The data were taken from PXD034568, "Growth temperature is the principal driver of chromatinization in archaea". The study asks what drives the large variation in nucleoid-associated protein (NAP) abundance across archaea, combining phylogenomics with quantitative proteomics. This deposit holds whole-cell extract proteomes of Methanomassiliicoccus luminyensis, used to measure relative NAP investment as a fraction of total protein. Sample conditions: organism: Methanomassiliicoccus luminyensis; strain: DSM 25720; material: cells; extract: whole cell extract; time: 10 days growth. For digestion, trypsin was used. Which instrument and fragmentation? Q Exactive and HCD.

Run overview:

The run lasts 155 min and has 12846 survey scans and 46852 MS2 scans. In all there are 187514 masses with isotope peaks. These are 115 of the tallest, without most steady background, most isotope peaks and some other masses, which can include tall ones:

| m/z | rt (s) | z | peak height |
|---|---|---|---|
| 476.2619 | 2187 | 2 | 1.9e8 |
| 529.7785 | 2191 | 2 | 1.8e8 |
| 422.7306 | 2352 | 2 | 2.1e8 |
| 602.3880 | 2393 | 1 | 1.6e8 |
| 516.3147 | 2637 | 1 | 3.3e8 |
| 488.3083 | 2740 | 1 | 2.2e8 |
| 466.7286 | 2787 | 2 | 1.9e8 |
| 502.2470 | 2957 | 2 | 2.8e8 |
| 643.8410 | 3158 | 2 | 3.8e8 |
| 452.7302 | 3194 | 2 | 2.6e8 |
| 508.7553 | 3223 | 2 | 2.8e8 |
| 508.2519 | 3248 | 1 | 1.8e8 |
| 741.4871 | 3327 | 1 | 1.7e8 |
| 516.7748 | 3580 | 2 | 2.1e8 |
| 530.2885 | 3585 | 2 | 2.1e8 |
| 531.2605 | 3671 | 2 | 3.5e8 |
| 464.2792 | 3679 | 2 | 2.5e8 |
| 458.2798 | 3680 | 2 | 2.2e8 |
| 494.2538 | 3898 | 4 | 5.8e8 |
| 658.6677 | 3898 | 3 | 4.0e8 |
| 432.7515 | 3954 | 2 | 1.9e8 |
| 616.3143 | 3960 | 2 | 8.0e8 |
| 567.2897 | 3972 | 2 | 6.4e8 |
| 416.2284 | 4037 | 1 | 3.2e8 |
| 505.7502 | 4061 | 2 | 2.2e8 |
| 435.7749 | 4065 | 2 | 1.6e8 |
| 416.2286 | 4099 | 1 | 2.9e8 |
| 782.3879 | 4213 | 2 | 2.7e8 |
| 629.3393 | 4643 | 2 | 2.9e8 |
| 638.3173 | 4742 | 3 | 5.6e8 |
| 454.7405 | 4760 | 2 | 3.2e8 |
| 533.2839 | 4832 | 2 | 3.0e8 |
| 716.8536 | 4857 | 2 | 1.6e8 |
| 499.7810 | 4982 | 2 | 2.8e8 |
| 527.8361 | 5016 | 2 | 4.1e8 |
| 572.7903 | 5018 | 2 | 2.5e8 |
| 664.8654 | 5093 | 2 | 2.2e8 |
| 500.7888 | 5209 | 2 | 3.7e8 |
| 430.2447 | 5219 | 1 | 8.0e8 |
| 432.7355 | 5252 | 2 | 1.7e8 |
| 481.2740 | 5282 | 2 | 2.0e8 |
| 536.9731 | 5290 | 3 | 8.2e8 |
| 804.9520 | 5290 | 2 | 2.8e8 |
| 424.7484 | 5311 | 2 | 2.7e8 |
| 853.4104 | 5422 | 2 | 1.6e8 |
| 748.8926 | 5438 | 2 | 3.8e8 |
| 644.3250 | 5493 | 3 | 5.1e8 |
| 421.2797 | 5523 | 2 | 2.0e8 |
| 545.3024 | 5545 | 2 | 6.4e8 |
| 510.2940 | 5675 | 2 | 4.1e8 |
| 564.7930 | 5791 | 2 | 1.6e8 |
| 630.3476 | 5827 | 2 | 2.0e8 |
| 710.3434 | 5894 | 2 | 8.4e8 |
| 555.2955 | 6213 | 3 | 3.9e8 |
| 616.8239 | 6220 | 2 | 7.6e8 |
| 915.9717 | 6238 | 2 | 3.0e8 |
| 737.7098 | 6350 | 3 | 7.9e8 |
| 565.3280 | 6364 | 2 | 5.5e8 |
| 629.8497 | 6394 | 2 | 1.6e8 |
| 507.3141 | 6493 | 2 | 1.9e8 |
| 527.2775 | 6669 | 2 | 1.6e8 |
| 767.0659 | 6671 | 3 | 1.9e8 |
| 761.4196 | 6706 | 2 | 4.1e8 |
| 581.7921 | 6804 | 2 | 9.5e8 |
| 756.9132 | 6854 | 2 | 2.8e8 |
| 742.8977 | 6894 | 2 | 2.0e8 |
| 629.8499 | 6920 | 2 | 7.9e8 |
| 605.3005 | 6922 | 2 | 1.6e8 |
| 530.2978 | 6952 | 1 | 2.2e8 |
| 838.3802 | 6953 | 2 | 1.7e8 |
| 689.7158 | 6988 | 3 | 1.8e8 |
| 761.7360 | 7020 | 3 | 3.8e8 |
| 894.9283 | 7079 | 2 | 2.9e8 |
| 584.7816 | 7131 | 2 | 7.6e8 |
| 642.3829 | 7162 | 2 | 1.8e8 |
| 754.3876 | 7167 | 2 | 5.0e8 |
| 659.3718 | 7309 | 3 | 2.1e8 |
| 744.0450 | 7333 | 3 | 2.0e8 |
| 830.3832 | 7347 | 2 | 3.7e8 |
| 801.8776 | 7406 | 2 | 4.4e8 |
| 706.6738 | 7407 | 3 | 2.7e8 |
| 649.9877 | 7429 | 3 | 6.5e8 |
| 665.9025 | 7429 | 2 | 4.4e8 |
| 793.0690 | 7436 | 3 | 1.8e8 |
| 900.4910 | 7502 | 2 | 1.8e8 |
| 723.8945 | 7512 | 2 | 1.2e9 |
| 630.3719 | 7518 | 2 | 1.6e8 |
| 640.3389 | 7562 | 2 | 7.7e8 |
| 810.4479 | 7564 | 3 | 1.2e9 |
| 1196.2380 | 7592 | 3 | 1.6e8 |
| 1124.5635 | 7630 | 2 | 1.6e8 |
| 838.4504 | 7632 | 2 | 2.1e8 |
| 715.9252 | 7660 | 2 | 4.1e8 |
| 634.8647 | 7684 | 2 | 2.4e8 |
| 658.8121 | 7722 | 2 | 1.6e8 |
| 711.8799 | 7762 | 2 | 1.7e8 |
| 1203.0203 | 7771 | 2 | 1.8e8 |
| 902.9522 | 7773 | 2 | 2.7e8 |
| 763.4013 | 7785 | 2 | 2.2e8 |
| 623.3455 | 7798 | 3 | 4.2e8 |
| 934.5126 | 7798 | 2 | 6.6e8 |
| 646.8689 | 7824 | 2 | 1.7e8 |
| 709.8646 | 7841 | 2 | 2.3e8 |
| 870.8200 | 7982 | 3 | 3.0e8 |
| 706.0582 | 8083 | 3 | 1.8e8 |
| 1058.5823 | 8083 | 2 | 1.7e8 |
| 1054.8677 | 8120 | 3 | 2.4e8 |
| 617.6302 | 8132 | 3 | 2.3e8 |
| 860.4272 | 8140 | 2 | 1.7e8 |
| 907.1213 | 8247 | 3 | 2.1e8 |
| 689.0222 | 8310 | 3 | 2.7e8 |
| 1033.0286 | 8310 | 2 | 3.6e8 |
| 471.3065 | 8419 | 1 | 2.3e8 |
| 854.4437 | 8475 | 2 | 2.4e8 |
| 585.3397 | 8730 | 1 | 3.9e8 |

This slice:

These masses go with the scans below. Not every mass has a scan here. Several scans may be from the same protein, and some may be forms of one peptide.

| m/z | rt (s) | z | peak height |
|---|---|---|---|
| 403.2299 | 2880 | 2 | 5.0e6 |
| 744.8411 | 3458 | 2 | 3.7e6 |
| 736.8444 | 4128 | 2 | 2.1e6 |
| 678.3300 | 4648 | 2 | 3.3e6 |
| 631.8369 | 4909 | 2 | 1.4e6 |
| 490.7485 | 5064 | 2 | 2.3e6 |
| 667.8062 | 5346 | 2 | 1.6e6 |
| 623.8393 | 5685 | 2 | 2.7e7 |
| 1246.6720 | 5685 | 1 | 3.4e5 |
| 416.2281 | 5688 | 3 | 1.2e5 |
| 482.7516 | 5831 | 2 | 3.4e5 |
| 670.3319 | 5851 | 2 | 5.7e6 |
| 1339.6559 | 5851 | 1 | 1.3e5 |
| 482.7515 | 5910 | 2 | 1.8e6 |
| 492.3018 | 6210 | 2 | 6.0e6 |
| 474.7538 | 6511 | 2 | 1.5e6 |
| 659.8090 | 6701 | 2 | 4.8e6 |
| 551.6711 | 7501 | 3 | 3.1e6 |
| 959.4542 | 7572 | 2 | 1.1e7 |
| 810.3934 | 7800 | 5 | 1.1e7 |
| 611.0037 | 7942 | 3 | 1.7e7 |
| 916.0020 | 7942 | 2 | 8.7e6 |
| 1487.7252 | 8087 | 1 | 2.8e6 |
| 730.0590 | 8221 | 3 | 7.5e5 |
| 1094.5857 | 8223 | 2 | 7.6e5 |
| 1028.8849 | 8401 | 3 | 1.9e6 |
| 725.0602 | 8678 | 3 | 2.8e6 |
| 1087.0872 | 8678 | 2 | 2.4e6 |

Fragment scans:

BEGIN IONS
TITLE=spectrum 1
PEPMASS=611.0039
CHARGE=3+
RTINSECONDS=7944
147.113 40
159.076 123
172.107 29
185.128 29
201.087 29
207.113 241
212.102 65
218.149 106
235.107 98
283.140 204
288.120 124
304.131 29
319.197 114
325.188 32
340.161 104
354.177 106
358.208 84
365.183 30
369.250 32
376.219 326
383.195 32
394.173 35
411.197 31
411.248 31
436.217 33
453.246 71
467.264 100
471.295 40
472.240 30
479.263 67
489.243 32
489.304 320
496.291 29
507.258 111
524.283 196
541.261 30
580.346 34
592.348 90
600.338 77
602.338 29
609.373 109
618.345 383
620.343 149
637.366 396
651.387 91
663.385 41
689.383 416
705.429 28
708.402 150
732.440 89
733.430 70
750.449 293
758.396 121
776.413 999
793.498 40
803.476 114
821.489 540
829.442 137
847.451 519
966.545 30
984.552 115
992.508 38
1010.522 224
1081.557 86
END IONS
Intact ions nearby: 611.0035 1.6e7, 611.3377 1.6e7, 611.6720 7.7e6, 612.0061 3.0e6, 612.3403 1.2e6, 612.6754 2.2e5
Rank 1: LGPGQALLAYASAELGTAK, 99%
Ion assignments:
- y1, 147.113
- int(AS), 159.076
- int(AL), 185.128
- int(AE), 201.087
- int(AY-CO), 207.113
- int(GPG), 212.102
- y2, 218.149
- int(AY), 235.107
- int(PGQ), 283.140
- int(SAE), 288.120
- y3, 319.197
- b4, 325.188
- int(GPGQ), 340.161
- int(PGQA), 354.177
- y4-H2O, 358.208
- int(ALLA), 369.250
- y4, 376.219
- b5-NH3, 436.217
- b5, 453.246
- int(PGQAL), 467.264
- y5-H2O, 471.295
- y5, 489.304
- a6, 496.291
- b6-NH3, 507.258
- b6, 524.283
- int(PGQALL), 580.346
- y6-H2O, 600.338
- a7, 609.373
- y6, 618.345
- b7-NH3, 620.343
- b7, 637.366
- y7, 689.383
- b8-H2O, 732.440
- b8-NH3, 733.430
- b8, 750.449
- y8-H2O, 758.396
- y8, 776.413
- b9-H2O, 803.476
- b9, 821.489
- y9-H2O, 829.442
- y9, 847.451
- b10-H2O, 966.545
- b10, 984.552
- y10-H2O, 992.508
- y10, 1010.522
- y11, 1081.557

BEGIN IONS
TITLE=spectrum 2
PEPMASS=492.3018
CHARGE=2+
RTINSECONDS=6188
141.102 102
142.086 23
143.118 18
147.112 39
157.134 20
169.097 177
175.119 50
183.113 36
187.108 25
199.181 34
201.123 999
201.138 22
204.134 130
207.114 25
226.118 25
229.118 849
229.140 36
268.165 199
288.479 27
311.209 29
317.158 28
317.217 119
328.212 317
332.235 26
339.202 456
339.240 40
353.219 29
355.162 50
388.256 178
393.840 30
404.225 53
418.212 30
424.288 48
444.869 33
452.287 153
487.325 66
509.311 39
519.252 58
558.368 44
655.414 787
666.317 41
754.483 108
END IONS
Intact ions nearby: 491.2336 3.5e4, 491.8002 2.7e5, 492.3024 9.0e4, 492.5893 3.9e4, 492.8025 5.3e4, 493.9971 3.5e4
Rank 1: DLVPAVAIGK isolated at M+1, 99%
Ion assignments:
- int(PA-CO), 141.102
- y1, 147.112
- int(PA), 169.097
- y2-NH3, 187.108
- a2, 201.123
- y2, 204.134
- b2, 229.118
- int(VPA), 268.165
- y3, 317.217
- y7++, 328.212
- int(PAVA), 339.202
- y4, 388.256
- int(PAVAI), 452.287
- y5, 487.325
- int(PAVAIG), 509.311
- y6, 558.368
- y7, 655.414
- y8, 754.483

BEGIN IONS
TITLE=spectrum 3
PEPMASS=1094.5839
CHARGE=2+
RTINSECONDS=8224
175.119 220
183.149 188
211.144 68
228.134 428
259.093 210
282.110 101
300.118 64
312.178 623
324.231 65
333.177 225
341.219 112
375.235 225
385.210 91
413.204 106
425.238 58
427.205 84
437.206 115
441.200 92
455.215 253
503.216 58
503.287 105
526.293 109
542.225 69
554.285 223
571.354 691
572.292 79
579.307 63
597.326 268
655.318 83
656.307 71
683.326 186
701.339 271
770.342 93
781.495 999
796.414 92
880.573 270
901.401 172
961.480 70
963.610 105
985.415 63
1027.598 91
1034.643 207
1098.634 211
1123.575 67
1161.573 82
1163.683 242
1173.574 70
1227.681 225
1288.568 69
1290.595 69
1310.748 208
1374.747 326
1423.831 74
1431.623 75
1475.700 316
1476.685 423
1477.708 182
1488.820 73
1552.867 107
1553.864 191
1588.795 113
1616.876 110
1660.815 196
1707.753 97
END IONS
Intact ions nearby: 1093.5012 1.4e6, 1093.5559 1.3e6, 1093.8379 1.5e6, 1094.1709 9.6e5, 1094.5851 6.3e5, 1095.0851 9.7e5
Rank 1: EEITVELFEAM[Oxidation]VPIPVTVR, 99%
Ion assignments:
- y1, 175.119
- int(PI-CO), 183.149
- int(PI), 211.144
- b2, 259.093
- y3, 375.235
- b4-H2O, 455.215
- b5-H2O, 554.285
- y5, 571.354
- b5, 572.292
- b6-H2O, 683.326
- b6, 701.339
- y7, 781.495
- b7-H2O, 796.414
- y8, 880.573
- b8, 961.480
- y9, 1027.598
- y10-CH4SO, 1034.643
- y10, 1098.634
- b10, 1161.573
- y11-CH4SO, 1163.683
- y11, 1227.681
- b11-H2O, 1290.595
- y12-CH4SO, 1310.748
- y12, 1374.747
- y13-CH4SO, 1423.831
- y14-CH4SO, 1552.867
- y14-CH4SO isotope, 1553.864
- y14, 1616.876

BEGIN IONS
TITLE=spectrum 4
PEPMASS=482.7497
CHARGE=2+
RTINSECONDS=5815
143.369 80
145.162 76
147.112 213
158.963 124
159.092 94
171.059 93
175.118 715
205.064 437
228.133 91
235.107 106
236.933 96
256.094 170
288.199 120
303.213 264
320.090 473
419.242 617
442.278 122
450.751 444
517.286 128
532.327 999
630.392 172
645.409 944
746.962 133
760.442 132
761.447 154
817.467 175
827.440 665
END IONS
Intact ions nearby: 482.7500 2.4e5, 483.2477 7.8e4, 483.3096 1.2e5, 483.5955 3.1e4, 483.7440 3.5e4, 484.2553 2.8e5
Rank 1: M[Oxidation]GDILMLR, 99%
Ion assignments:
- y1, 175.118
- b2, 205.064
- b3-CH4SO, 256.094
- y2, 288.199
- b3, 320.090
- y3, 419.242
- p-CH4SO++, 450.751
- y4, 532.327
- y5, 645.409
- y6, 760.442

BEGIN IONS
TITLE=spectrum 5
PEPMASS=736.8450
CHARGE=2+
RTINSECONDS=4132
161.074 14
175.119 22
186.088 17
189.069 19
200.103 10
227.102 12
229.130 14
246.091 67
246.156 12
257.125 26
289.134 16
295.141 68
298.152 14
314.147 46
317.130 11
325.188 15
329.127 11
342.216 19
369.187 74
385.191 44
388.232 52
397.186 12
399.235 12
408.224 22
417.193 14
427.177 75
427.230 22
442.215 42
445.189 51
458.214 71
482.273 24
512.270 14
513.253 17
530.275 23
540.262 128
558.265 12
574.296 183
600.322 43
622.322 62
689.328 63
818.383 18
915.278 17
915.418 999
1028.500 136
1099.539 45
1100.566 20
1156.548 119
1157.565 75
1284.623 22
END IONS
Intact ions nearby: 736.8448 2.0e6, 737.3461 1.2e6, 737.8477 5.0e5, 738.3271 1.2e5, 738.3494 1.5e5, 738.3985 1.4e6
Rank 1: GMGAGALPEN[Deamidated]GEAAAR, 99%
Ion assignments:
- a2, 161.074
- y1, 175.119
- int(GAG), 186.088
- b2, 189.069
- int(AGA), 200.103
- int(PE), 227.102
- y2-NH3, 229.130
- b3, 246.091
- y2, 246.156
- int(GAGA), 257.125
- a4, 289.134
- b4, 317.130
- y4, 388.232
- a6, 417.193
- b6-H2O, 427.177
- b6, 445.189
- y9++, 458.214
- a7, 530.275
- b7-H2O, 540.262
- b7, 558.265
- y6, 574.296
- y7, 689.328
- y9, 915.418
- y10, 1028.500
- y11, 1099.539
- y12, 1156.548
- y14, 1284.623

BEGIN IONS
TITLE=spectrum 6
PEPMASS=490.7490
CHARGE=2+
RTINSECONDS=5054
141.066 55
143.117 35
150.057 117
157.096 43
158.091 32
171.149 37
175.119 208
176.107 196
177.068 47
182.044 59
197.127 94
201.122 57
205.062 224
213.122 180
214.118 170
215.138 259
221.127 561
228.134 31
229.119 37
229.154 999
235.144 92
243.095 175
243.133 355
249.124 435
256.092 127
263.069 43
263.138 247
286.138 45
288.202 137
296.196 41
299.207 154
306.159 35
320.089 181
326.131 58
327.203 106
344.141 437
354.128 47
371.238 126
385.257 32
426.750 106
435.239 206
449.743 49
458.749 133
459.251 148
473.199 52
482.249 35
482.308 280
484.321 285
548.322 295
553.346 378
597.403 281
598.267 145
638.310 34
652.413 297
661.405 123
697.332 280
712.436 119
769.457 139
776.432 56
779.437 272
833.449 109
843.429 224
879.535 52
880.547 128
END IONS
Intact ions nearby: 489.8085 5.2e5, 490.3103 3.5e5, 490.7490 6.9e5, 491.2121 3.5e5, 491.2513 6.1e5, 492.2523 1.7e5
Relative to scan 4, this peptide measures about 16.00 Da heavier. Recurring here: scan 4's b2, b3, y1 and y2. Moved by the same mass: scan 4's y3 to 435.239, y4 to 548.322, y5 to 661.405, y6 to 776.432.
Rank 1: M[Oxidation]GDILM[Oxidation]LR, 99%
Ion assignments:
- b2-CH4SO, 141.066
- y1-NH3, 158.091
- y1, 175.119
- a2, 177.068
- b2, 205.062
- b3-CH4SO, 256.092
- y2, 288.202
- b3, 320.089
- y3-CH4SO, 371.238
- y3, 435.239
- p-CH4SO++, 458.749
- p-CH4SO++ isotope, 459.251
- y4-CH4SO, 484.321
- y4, 548.322
- y5-CH4SO, 597.403
- y5, 661.405
- y6-CH4SO, 712.436
- y7-CH4SO, 769.457
- y6, 776.432
- y7, 833.449

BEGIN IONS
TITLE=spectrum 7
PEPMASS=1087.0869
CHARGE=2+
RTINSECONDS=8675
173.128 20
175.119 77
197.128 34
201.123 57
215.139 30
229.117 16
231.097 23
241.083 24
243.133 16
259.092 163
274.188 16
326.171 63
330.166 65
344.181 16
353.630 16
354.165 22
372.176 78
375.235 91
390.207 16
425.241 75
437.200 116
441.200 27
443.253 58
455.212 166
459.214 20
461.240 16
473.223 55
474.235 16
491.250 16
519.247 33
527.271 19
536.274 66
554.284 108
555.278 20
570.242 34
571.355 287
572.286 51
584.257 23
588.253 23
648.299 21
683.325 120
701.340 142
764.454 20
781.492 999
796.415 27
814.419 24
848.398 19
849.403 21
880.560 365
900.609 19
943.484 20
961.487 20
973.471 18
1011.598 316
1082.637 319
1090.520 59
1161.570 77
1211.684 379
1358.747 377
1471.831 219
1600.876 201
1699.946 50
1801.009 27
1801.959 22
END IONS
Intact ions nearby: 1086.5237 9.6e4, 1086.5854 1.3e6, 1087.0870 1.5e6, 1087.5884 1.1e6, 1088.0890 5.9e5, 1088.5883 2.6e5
Rank 1: EEITVELFEAMVPIPVTVR isolated at M+1, 99%
Ion assignments:
- int(TV-CO), 173.128
- y1, 175.119
- int(VP), 197.128
- int(TV), 201.123
- int(IT), 215.139
- int(VE), 229.117
- a2, 231.097
- b2-H2O, 241.083
- int(EI), 243.133
- b2, 259.092
- y2, 274.188
- int(TVE), 330.166
- a3, 344.181
- b3-H2O, 354.165
- b3, 372.176
- y3, 375.235
- int(EITV), 443.253
- b4-H2O, 455.212
- int(LFEA), 461.240
- b4, 473.223
- int(ELFE), 519.247
- b5-H2O, 554.284
- y5, 571.355
- b6-H2O, 683.325
- b6, 701.340
- y7, 781.492
- b7-H2O, 796.415
- b7, 814.419
- y8, 880.560
- b8-H2O, 943.484
- b8, 961.487
- y9, 1011.598
- y10, 1082.637
- b9, 1090.520
- b10, 1161.570
- y11, 1211.684
- y12, 1358.747
- y13, 1471.831
- y14, 1600.876
- y15, 1699.946

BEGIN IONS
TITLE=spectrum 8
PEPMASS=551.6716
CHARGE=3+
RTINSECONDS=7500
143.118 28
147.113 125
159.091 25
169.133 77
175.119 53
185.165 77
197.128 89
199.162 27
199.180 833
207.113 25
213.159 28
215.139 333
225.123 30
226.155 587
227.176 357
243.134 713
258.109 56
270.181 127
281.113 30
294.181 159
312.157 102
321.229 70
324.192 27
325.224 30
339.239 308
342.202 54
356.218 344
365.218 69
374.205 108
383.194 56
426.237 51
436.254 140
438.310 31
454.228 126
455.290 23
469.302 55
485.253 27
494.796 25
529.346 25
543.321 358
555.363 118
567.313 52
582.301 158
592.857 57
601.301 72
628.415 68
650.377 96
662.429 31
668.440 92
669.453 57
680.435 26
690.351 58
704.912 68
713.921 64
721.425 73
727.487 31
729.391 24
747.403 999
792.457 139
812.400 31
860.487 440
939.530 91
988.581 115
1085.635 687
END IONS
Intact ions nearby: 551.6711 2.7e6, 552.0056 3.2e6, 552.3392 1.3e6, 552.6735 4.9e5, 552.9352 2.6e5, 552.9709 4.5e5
Rank 1: LLELVPKLPVDAAFK, 99%
Ion assignments:
- y1, 147.113
- int(VP-CO), 169.133
- int(LV-CO), 185.165
- int(VP), 197.128
- a2, 199.180
- int(LV), 213.159
- int(LE-CO), 215.139
- int(LE-H2O), 225.123
- int(PK), 226.155
- b2, 227.176
- int(LE), 243.134
- int(DAA), 258.109
- y2, 294.181
- int(PVD), 312.157
- int(ELV-H2O), 324.192
- int(VPK), 325.224
- int(PKL), 339.239
- int(ELV), 342.202
- b3, 356.218
- y3, 365.218
- y7++, 374.205
- int(PVDA), 383.194
- y4, 436.254
- int(LVPK), 438.310
- int(PVDAA), 454.228
- b4, 469.302
- y9++, 494.796
- y10++, 543.321
- y11++, 592.857
- int(PVDAAF), 601.301
- y13-H2O++, 704.912
- y13++, 713.921
- y7-H2O, 729.391
- y7, 747.403
- y8, 860.487
- y9, 988.581
- y10, 1085.635

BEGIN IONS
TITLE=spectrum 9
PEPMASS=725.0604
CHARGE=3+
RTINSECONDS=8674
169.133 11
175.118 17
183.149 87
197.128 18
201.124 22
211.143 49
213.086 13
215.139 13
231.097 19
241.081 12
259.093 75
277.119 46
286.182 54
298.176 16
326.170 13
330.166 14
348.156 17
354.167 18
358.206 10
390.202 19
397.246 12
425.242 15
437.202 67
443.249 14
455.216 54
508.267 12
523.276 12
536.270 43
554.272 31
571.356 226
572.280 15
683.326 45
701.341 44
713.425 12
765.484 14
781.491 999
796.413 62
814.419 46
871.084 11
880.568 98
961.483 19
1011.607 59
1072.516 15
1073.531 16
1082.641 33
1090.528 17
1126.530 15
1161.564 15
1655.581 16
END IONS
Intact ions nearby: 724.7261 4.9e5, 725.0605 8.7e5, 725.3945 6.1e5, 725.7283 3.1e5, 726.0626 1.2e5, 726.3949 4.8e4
Rank 1: EEITVELFEAMVPIPVTVR isolated at M+1, 99%
Ion assignments:
- int(VP-CO), 169.133
- y1, 175.118
- int(PI-CO), 183.149
- int(VP), 197.128
- int(TV), 201.124
- int(PI), 211.143
- int(IT), 215.139
- a2, 231.097
- b2-H2O, 241.081
- b2, 259.093
- int(FE), 277.119
- y5++, 286.182
- int(PVT), 298.176
- int(TVE), 330.166
- int(FEA), 348.156
- b3-H2O, 354.167
- y3-NH3, 358.206
- int(ELF), 390.202
- int(PVTV), 397.246
- int(EITV), 443.249
- b4-H2O, 455.216
- y5, 571.356
- b6-H2O, 683.326
- b6, 701.341
- y7, 781.491
- b7-H2O, 796.413
- b7, 814.419
- y8, 880.568
- b8, 961.483
- y9, 1011.607
- b9-H2O, 1072.516
- y10, 1082.641
- b9, 1090.528
- b10, 1161.564

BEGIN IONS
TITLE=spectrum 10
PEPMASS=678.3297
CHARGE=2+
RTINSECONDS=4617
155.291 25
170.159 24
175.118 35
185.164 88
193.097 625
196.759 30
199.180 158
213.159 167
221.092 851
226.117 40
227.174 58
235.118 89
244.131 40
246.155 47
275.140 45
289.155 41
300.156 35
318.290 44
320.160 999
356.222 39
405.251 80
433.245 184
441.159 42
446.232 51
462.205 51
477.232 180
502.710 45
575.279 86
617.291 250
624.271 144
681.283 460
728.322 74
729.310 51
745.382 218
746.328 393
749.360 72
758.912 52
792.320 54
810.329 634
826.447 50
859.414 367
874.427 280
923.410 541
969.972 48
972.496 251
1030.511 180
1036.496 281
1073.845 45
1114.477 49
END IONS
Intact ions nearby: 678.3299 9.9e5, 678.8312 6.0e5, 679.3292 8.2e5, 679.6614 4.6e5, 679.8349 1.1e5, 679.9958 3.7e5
Rank 1: GYVLIEGM[Oxidation]NTDK, 99%
Ion assignments:
- int(VL-CO), 185.164
- a2, 193.097
- int(LI-CO), 199.180
- int(VL), 213.159
- b2, 221.092
- int(LI), 227.174
- y2-H2O, 244.131
- int(IEG), 300.156
- b3, 320.160
- a4, 405.251
- b4, 433.245
- y8++, 462.205
- y4, 477.232
- y6-CH4SO, 617.291
- y5, 624.271
- y6, 681.283
- y7-CH4SO, 746.328
- y7-H2O, 792.320
- y7, 810.329
- y8-CH4SO, 859.414
- y8, 923.410
- y9-CH4SO, 972.496
- y9, 1036.496

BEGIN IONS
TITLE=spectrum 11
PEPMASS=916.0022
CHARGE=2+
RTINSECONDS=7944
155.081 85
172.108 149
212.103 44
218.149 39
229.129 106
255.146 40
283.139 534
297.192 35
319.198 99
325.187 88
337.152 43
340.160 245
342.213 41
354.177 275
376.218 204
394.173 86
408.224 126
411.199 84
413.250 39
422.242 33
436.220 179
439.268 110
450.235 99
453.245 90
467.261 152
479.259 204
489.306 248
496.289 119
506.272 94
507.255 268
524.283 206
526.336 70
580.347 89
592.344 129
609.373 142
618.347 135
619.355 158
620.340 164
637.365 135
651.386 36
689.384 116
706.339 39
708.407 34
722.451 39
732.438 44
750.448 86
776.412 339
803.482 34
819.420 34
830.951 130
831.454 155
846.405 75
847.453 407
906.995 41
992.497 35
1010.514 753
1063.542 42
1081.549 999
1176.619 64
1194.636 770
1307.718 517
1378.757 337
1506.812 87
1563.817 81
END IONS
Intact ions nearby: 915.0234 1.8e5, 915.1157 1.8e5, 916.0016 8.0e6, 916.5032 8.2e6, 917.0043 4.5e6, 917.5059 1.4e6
The same neutral mass as scan 1, in a different charge state and at about the same time. The peaks in common include scan 1's y4, y5, y6, y7, y8, y9, y10 and y11.
Rank 1: LGPGQALLAYASAELGTAK, 99%
Ion assignments:
- int(GP), 155.081
- int(GPG), 212.103
- y2, 218.149
- int(PGQ), 283.139
- a4, 297.192
- y3, 319.198
- b4, 325.187
- int(GPGQ), 340.160
- int(PGQA), 354.177
- y4, 376.218
- b5-NH3, 436.220
- b5, 453.245
- int(PGQAL), 467.261
- y5, 489.306
- a6, 496.289
- b6-H2O, 506.272
- b6-NH3, 507.255
- b6, 524.283
- int(PGQALL), 580.347
- a7, 609.373
- y6, 618.347
- b7-H2O, 619.355
- b7-NH3, 620.340
- b7, 637.365
- y7, 689.384
- a8, 722.451
- b8-H2O, 732.438
- b8, 750.448
- y8, 776.412
- b9-H2O, 803.482
- y17++, 830.951
- y17++ isotope, 831.454
- y9, 847.453
- p-H2O++, 906.995
- y10-H2O, 992.497
- y10, 1010.514
- y11-H2O, 1063.542
- y11, 1081.549
- y12-H2O, 1176.619
- y12, 1194.636
- y13, 1307.718
- y14, 1378.757
- y15, 1506.812

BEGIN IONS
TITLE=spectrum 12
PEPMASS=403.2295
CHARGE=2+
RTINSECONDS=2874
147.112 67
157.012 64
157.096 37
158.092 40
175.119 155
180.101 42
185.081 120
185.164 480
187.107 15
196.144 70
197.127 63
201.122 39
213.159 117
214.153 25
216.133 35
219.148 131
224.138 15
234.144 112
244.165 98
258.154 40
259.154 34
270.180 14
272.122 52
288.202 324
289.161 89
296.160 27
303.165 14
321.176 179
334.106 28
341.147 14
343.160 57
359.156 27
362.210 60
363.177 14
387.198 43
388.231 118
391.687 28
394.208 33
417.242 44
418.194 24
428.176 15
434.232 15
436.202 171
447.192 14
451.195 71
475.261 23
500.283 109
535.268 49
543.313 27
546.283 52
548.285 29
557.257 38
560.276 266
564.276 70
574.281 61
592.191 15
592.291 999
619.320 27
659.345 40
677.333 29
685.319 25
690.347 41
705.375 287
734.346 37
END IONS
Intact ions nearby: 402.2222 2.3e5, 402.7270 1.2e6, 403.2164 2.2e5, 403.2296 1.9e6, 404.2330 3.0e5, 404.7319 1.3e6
Rank 1: VLGVDSSK isolated at M+1, 99%
Ion assignments:
- y1, 147.112
- int(GV), 157.096
- a2, 185.164
- b2, 213.159
- y2-H2O, 216.133
- y2, 234.144
- b3, 270.180
- int(GVD), 272.122
- y3-H2O, 303.165
- y3, 321.176
- int(GVDS), 359.156
- p-NH3++, 394.208
- y4-H2O, 418.194
- y4, 436.202
- y5, 535.268
- y6-H2O, 574.281
- y6, 592.291
- y7, 705.375

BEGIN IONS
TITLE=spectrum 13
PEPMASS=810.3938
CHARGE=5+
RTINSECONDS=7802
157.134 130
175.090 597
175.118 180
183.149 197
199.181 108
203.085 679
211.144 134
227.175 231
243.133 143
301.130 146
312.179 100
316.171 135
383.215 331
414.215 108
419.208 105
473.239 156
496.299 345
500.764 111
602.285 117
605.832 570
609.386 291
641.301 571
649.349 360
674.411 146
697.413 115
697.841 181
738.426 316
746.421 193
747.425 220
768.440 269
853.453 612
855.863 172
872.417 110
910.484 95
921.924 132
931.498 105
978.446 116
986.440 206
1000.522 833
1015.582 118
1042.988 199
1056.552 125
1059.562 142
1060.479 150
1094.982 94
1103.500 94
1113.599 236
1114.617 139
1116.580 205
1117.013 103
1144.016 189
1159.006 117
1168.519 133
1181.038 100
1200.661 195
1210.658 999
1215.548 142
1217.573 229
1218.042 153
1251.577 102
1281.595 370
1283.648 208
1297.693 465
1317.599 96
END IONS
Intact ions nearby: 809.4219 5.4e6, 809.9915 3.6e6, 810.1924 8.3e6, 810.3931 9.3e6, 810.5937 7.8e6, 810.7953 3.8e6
Rank 1: MAIELVEFHLGPIM[Oxidation]DEEGNEYESVSPLFDEIIAHR isolated at M+2, 80%; MAIELVEFHLGPIM[Oxidation]DEEGN[Deamidated]EYESVSPLFDEIIAHR isolated at M+1, 5%
Either deamidation, or the instrument picked a heavier isotope.
Ion assignments for the leading candidate:
- a2, 175.090
- y1, 175.118
- int(PI-CO), 183.149
- int(II-CO), 199.181
- b2, 203.085
- int(PI), 211.144
- int(II), 227.175
- int(IE), 243.133
- y2, 312.179
- b3, 316.171
- y3, 383.215
- int(PLFD), 473.239
- y4, 496.299
- y8++, 500.764
- int(PLFDE), 602.285
- y10++, 605.832
- y5, 609.386
- y11++, 649.349
- y6, 738.426
- y7, 853.453
- y8, 1000.522
- y9, 1113.599
- y10, 1210.658
- y11, 1297.693

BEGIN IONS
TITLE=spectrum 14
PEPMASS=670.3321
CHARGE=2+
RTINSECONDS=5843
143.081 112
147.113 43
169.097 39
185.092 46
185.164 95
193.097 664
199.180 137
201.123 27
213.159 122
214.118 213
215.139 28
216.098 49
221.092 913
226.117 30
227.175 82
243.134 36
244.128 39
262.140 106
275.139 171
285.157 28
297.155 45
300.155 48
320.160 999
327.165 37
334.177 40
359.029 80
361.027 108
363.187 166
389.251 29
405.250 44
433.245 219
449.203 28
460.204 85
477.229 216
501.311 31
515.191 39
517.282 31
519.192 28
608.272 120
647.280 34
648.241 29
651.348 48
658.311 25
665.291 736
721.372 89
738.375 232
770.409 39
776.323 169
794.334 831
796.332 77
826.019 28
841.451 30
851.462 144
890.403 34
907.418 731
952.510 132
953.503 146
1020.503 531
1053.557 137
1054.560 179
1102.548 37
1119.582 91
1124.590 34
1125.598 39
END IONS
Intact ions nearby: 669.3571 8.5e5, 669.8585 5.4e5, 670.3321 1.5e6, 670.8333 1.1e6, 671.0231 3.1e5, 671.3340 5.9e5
Compared with scan 10, the neutral mass is about 16.00 Da lighter. Shared peaks include that scan's b2, b3, b4 and y4. Shifted by that mass: that scan's y5 to 608.272, y6 to 665.291, y7 to 794.334, y8 to 907.418, y9 to 1020.503.
Rank 1: GYVLIEGMNTDK, 99%
Ion assignments:
- y1, 147.113
- int(VL-CO), 185.164
- a2, 193.097
- int(LI-CO), 199.180
- int(VL), 213.159
- int(IE-CO), 215.139
- int(NT), 216.098
- b2, 221.092
- int(LI), 227.175
- int(IE), 243.134
- y2-H2O, 244.128
- y2, 262.140
- int(IEG), 300.155
- b3, 320.160
- y3, 363.187
- a4, 405.250
- b4, 433.245
- y4-NH3, 460.204
- y4, 477.229
- y5, 608.272
- y6-H2O, 647.280
- y6, 665.291
- y7-H2O, 776.323
- y7, 794.334
- y8, 907.418
- y9, 1020.503
- y10-NH3, 1102.548

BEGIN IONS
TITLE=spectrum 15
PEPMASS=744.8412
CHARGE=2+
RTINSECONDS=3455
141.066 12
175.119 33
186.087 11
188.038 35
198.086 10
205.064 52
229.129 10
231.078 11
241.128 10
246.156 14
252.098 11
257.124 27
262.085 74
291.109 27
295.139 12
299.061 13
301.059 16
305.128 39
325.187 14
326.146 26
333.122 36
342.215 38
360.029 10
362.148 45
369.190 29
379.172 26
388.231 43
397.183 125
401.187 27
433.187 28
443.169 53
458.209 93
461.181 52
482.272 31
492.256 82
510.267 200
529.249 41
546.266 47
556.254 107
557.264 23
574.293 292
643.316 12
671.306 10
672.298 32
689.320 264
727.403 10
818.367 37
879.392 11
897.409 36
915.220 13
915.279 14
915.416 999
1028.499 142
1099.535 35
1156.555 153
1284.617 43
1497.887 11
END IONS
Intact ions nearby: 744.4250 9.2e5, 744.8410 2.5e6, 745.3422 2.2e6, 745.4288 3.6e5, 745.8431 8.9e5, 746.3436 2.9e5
Compared with scan 5, this peptide measures about 15.99 Da heavier. Recurring here: that scan's y6, y7, y9, y9++, y10, y11, y12 and y14. Shifted by that mass: that scan's b2 to 205.064, b3 to 262.085, b4 to 333.122, b6 to 461.181.
Rank 1: GM[Oxidation]GAGALPEN[Deamidated]GEAAAR, 99%
Ion assignments:
- b2-CH4SO, 141.066
- y1, 175.119
- int(GAG), 186.087
- b3-CH4SO, 198.086
- b2, 205.064
- y2-NH3, 229.129
- y2, 246.156
- int(GAGA), 257.124
- b3, 262.085
- a4, 305.128
- b5-CH4SO, 326.146
- b4, 333.122
- y4, 388.231
- b6-CH4SO, 397.183
- a6, 433.187
- b6-H2O, 443.169
- y9++, 458.209
- b6, 461.181
- b7-CH4SO, 510.267
- b7-H2O, 556.254
- y6-NH3, 557.264
- y6, 574.293
- y7-NH3, 672.298
- y7, 689.320
- y8, 818.367
- y9-H2O, 897.409
- y9, 915.416
- y10, 1028.499
- y11, 1099.535
- y12, 1156.555
- y14, 1284.617

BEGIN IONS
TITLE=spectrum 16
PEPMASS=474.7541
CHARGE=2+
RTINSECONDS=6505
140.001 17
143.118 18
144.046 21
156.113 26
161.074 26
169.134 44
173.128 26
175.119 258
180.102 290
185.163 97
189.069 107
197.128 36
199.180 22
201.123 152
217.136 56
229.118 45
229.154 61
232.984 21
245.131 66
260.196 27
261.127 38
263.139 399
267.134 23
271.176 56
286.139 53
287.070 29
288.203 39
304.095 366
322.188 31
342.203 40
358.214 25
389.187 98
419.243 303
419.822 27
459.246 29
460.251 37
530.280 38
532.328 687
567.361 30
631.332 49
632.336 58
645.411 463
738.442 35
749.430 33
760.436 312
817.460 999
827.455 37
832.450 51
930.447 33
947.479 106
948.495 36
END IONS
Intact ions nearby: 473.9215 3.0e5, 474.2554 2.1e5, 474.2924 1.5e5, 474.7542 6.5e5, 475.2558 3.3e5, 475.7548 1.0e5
Relative to scan 4, the neutral mass is about 15.99 Da lighter. Recurring here: scan 4's y1, y2, y3, y4, y5 and y6. Moved by the same mass: that scan's b2 to 189.069, b3 to 304.095.
Rank 1: MGDILMLR, 99%
Ion assignments:
- a2, 161.074
- y1, 175.119
- b2, 189.069
- int(DI-CO), 201.123
- int(LM-CO), 217.136
- int(DI), 229.118
- int(LM), 245.131
- y2-NH3, 271.176
- int(GDI), 286.139
- y2, 288.203
- b3, 304.095
- int(DIL), 342.203
- int(ILM), 358.214
- y3, 419.243
- y4, 532.328
- y5, 645.411
- y6, 760.436
- y7, 817.460
- p, 948.495

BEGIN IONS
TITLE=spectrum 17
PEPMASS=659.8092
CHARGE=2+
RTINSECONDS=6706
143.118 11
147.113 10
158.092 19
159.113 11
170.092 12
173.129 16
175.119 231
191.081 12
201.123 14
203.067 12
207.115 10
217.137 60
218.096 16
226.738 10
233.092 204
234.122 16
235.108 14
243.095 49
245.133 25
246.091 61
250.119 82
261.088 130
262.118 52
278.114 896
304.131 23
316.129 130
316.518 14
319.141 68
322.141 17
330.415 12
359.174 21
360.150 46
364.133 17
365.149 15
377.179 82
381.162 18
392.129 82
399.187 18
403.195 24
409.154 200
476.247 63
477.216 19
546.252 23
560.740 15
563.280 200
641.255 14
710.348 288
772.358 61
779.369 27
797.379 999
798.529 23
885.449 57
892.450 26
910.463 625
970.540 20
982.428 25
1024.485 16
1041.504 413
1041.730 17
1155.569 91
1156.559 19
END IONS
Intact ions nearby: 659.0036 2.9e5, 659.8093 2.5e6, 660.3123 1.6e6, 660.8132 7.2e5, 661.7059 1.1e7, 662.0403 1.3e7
Rank 1: YNMLSFSVSDR, 99%
Ion assignments:
- y1-NH3, 158.092
- int(LS-CO), 173.129
- y1, 175.119
- int(LS), 201.123
- int(SD), 203.067
- int(SF-CO), 207.115
- int(ML-CO), 217.137
- int(NM-CO), 218.096
- int(SF), 235.108
- int(ML), 245.133
- int(NM), 246.091
- a2, 250.119
- b2-NH3, 261.088
- b2, 278.114
- int(SFS-H2O), 304.131
- int(SFS), 322.141
- int(NML), 359.174
- y3-NH3, 360.150
- y3, 377.179
- a3, 381.162
- b3-NH3, 392.129
- b3, 409.154
- y4, 476.247
- y5-NH3, 546.252
- y5, 563.280
- y6, 710.348
- y7-H2O, 779.369
- y7, 797.379
- y8-H2O, 892.450
- y8, 910.463
- y9-NH3, 1024.485
- y9, 1041.504

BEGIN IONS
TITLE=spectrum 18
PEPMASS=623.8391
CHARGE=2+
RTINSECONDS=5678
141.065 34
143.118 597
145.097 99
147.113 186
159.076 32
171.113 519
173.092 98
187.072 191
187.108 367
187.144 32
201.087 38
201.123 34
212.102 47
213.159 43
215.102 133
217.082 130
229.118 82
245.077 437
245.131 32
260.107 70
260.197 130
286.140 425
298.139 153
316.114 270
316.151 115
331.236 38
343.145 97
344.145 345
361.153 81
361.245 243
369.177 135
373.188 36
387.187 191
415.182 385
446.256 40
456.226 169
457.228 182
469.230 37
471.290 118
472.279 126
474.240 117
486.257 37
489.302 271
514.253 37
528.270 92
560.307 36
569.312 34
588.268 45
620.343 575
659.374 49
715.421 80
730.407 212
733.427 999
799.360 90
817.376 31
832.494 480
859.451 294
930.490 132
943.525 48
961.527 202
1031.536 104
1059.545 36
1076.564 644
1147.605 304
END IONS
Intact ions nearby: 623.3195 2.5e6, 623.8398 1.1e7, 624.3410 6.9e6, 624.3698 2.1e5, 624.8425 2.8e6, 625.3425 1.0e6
Rank 1: VADEVLMQTIK, 99%
Ion assignments:
- a2, 143.118
- y1, 147.113
- int(AD-CO), 159.076
- b2, 171.113
- int(AD), 187.072
- int(EV-CO), 201.123
- int(VL), 213.159
- int(DE-CO), 217.082
- int(EV), 229.118
- int(DE), 245.077
- int(LM), 245.131
- int(MQ), 260.107
- y2, 260.197
- b3, 286.140
- int(ADE), 316.114
- int(MQT-H2O), 343.145
- int(DEV), 344.145
- int(MQT), 361.153
- y3, 361.245
- int(LMQ), 373.188
- a4, 387.187
- b4, 415.182
- int(DEVL), 457.228
- y4-H2O, 471.290
- y4-NH3, 472.279
- int(LMQT), 474.240
- a5, 486.257
- y4, 489.302
- b5, 514.253
- y5, 620.343
- y6-H2O, 715.421
- y6, 733.427
- y7, 832.494
- y8-H2O, 943.525
- y9-NH3, 1059.545
- y9, 1076.564
- y10, 1147.605

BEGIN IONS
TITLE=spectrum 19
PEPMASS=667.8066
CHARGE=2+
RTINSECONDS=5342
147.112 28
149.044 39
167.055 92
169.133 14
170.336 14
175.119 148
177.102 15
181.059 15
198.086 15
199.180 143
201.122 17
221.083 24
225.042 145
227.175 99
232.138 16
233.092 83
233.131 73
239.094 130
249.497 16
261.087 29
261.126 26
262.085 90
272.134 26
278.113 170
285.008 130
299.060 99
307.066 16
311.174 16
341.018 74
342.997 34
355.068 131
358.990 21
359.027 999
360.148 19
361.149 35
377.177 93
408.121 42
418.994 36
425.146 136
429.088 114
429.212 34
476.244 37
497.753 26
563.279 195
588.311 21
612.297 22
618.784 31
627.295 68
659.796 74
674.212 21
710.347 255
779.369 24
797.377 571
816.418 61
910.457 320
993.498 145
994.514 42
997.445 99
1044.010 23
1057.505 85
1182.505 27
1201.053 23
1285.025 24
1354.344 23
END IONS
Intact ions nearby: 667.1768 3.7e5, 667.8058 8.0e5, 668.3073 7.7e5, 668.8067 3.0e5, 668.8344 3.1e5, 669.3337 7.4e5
Relative to scan 17, this peptide measures about 15.99 Da heavier. Recurring here: that scan's b2, y1, y3, y4, y5, y6, y7 and y8. Shifted by that mass: scan 17's b3 to 425.146, y9 to 1057.505.
Rank 1: YNM[Oxidation]LSFSVSDR, 99%
Ion assignments:
- y1, 175.119
- b2-NH3, 261.087
- y2-H2O, 272.134
- b2, 278.113
- y3-NH3, 360.148
- b3-CH4SO, 361.149
- y3, 377.177
- b3-NH3, 408.121
- b3, 425.146
- y4, 476.244
- y5, 563.279
- y6, 710.347
- y7-H2O, 779.369
- y7, 797.377
- y8, 910.457
- y9-CH4SO, 993.498
- y9, 1057.505

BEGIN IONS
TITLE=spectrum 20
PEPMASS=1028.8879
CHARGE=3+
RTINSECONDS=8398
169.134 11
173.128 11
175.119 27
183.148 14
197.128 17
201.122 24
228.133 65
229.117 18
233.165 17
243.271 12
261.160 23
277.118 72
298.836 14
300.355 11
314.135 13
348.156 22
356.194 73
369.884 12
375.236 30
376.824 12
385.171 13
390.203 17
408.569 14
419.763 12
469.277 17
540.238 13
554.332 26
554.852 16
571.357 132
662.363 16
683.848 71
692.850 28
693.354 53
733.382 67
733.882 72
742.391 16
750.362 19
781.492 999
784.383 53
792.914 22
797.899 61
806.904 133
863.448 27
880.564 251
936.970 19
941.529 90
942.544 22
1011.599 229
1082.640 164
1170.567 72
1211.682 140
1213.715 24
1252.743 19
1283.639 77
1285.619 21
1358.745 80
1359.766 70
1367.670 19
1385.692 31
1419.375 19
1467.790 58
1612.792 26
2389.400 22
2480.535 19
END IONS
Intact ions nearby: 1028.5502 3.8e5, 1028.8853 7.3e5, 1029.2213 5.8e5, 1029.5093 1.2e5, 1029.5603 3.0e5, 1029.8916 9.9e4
Rank 1: VQQIDEAKEEITVELFEAMVPIPVTVR isolated at M+1, 99%
Ion assignments:
- int(VP-CO), 169.134
- int(TV-CO), 173.128
- y1, 175.119
- int(VP), 197.128
- int(TV), 201.122
- b2, 228.133
- int(ID), 229.117
- int(LF-CO), 233.165
- int(LF), 261.160
- int(FE), 277.118
- int(FEA), 348.156
- b3, 356.194
- y3, 375.236
- int(ELF), 390.203
- b4, 469.277
- y5-NH3, 554.332
- y5, 571.357
- b12-H2O++, 683.848
- b12++, 692.850
- b12++ isotope, 693.354
- b13-H2O++, 733.382
- b13-NH3++, 733.882
- b13++, 742.391
- y7, 781.492
- b7, 784.383
- b14-H2O++, 797.899
- b14++, 806.904
- b15++, 863.448
- y8, 880.564
- b16++, 936.970
- y9, 1011.599
- y10, 1082.640
- b10, 1170.567
- y11, 1211.682
- b11, 1283.639
- y12, 1358.745
- b12-NH3, 1367.670
- b14, 1612.792

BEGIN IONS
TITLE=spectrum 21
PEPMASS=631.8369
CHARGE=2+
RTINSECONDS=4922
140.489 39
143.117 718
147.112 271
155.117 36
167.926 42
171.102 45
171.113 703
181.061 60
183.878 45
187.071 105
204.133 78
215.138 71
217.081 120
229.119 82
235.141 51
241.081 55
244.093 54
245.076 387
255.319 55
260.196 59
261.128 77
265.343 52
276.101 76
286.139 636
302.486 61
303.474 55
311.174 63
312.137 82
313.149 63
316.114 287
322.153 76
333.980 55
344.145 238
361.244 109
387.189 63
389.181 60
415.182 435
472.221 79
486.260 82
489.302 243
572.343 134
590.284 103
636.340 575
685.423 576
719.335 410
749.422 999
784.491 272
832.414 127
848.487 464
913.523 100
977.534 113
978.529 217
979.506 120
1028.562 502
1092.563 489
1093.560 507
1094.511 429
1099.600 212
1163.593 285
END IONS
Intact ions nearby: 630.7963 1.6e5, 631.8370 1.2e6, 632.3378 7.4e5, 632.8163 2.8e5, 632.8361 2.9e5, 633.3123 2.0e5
Relative to scan 18, the neutral mass is about 16.00 Da heavier. Shared peaks include scan 18's b2, b3, b4, y1, y2, y3 and y4. Moved by the same mass: that scan's y5 to 636.340, y6 to 749.422, y7 to 848.487, y9 to 1092.563, y10 to 1163.593.
Rank 1: VADEVLM[Oxidation]QTIK, 99%
Ion assignments:
- a2, 143.117
- y1, 147.112
- b2, 171.113
- int(AD), 187.071
- int(TI), 215.138
- int(DE-CO), 217.081
- int(EV), 229.119
- int(DE), 245.076
- y2, 260.196
- int(LM[Oxidation]), 261.128
- int(M[Oxidation]Q), 276.101
- b3, 286.139
- int(ADE), 316.114
- int(DEV), 344.145
- y3, 361.244
- a4, 387.189
- b4, 415.182
- y4, 489.302
- y5-CH4SO, 572.343
- y5, 636.340
- y6-CH4SO, 685.423
- y6, 749.422
- y7-CH4SO, 784.491
- y7, 848.487
- y8, 977.534
- y9-CH4SO, 1028.562
- y9, 1092.563
- y9 isotope, 1093.560
- y10-CH4SO, 1099.600
- y10, 1163.593

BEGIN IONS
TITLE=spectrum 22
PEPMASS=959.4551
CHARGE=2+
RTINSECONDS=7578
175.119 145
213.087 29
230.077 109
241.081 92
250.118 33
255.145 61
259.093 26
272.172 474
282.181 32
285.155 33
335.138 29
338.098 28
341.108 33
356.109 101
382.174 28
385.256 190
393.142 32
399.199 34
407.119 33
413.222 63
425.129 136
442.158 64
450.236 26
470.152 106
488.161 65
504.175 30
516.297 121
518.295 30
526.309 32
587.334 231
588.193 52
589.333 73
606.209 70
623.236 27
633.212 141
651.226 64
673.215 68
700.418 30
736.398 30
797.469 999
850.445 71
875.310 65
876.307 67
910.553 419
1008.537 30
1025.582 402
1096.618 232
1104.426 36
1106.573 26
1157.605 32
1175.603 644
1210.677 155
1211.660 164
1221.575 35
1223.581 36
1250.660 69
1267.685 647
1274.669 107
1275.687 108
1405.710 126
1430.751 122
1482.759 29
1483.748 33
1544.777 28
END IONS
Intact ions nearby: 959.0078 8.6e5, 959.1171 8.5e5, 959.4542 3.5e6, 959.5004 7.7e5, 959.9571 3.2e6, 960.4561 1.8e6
Rank 1: EEDNFGNADLP[Oxidation]IAMIPR, 80%
Ion assignments:
- y1, 175.119
- b2-H2O, 241.081
- y2-NH3, 255.145
- b2, 259.093
- y2, 272.172
- b3-H2O, 356.109
- y3, 385.256
- int(AMIP), 413.222
- b4-H2O, 470.152
- b4, 488.161
- y4, 516.297
- y5, 587.334
- y6, 700.418
- y13, 1430.751
- y14, 1544.777

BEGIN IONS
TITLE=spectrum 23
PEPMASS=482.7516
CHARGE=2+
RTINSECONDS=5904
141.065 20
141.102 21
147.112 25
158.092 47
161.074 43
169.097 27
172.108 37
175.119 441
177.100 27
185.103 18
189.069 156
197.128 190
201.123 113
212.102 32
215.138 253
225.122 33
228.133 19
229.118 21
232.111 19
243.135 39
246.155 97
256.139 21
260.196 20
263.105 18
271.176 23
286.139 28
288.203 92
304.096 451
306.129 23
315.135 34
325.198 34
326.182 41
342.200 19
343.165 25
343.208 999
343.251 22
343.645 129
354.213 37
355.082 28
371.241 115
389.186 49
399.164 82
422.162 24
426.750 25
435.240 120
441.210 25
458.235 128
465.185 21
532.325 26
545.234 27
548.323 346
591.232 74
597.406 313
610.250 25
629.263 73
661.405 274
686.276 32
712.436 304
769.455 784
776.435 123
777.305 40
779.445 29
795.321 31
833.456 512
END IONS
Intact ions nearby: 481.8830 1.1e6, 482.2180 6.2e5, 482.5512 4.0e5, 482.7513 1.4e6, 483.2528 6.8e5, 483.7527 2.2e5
Compared with scan 6, the neutral mass is about 15.99 Da lighter. Shared peaks include that scan's y1, y2, y3, y4, y5, y6 and y7. Moved by the same mass: scan 6's b2 to 189.069, b3 to 304.096.
Rank 1: MGDILM[Oxidation]LR, 99%
Ion assignments:
- y1-NH3, 158.092
- a2, 161.074
- y1, 175.119
- b2, 189.069
- y2-NH3, 271.176
- int(GDI), 286.139
- y2, 288.203
- b3, 304.096
- int(DIL), 342.200
- y3-CH4SO, 371.241
- y3, 435.240
- y4, 548.323
- y5-CH4SO, 597.406
- y5, 661.405
- y6-CH4SO, 712.436
- y7-CH4SO, 769.455
- y6, 776.435
- y7, 833.456

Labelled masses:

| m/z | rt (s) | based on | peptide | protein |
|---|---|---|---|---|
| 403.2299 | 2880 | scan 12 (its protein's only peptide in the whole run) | VLGVDSSK isolated at M+1 | Translation initiation factor 2 subunit alpha (R9T4S2) (rests on one peptide) |
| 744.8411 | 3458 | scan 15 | GM[Oxidation]GAGALPEN[Deamidated]GEAAAR | ftsZ |
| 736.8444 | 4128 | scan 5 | GMGAGALPEN[Deamidated]GEAAAR | ftsZ |
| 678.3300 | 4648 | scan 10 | GYVLIEGM[Oxidation]NTDK | spt5 |
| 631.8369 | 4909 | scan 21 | VADEVLM[Oxidation]QTIK | ftsZ |
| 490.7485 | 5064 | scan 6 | M[Oxidation]GDILM[Oxidation]LR | rps28e |
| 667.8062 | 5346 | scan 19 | YNM[Oxidation]LSFSVSDR | rrp41 |
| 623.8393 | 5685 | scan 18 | VADEVLMQTIK | ftsZ |
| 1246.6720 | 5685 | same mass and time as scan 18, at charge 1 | VADEVLMQTIK | ftsZ |
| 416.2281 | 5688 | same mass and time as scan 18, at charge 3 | VADEVLMQTIK | ftsZ |
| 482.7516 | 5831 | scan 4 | M[Oxidation]GDILMLR | rps28e |
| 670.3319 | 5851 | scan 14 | GYVLIEGMNTDK | spt5 |
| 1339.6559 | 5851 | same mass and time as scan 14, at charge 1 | GYVLIEGMNTDK | spt5 |
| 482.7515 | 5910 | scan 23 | MGDILM[Oxidation]LR | rps28e |
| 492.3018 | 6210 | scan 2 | DLVPAVAIGK isolated at M+1 | rrp41 |
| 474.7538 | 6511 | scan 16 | MGDILMLR | rps28e |
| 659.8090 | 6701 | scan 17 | YNMLSFSVSDR | rrp41 |
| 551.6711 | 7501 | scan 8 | LLELVPKLPVDAAFK | ftsZ |
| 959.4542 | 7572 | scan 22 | EEDNFGNADLP[Oxidation]IAMIPR (uncertain) | rrp41, if the peptide is right |
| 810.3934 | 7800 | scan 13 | MAIELVEFHLGPIM[Oxidation]DEEGNEYESVSPLFDEIIAHR isolated at M+2 (uncertain) | rpo3 |
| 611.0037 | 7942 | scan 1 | LGPGQALLAYASAELGTAK | rpo3 |
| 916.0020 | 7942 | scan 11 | LGPGQALLAYASAELGTAK | rpo3 |
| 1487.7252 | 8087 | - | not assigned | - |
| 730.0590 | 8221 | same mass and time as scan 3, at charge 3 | EEITVELFEAM[Oxidation]VPIPVTVR | spt5 |
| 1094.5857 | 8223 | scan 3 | EEITVELFEAM[Oxidation]VPIPVTVR | spt5 |
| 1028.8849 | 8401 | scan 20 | VQQIDEAKEEITVELFEAMVPIPVTVR isolated at M+1 | spt5 |
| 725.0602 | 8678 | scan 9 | EEITVELFEAMVPIPVTVR isolated at M+1 | spt5 |
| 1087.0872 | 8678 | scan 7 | EEITVELFEAMVPIPVTVR isolated at M+1 | spt5 |

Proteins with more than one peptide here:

- Scans 1, 11 and 13: 2 peptides of DNA-directed RNA polymerase subunit Rpo3 (rpo3, R9T5Y4, Methanomassiliicoccus intestinalis). These scans cover residues 39-73 and 141-159 of its 278 residues.
- Scans 2, 17 and 19: 2 peptides of Exosome complex component Rrp41 (rrp41, R9T906, Methanomassiliicoccus intestinalis). These scans cover residues 79-89 and 157-166 of its 262 residues. Scan 22 may belong here too.
- Scans 3, 7, 9, 10, 14 and 20: 3 peptides of Transcription elongation factor Spt5 (spt5, R9TC42, Methanomassiliicoccus intestinalis). These scans cover residues 186-197 and 254-280 of its 291 residues.
- Scans 5, 8, 15, 18 and 21: 3 peptides of Cell division protein FtsZ (ftsZ, R9T949, Methanomassiliicoccus intestinalis). These scans cover residues 105-120 and 207-232 of its 412 residues.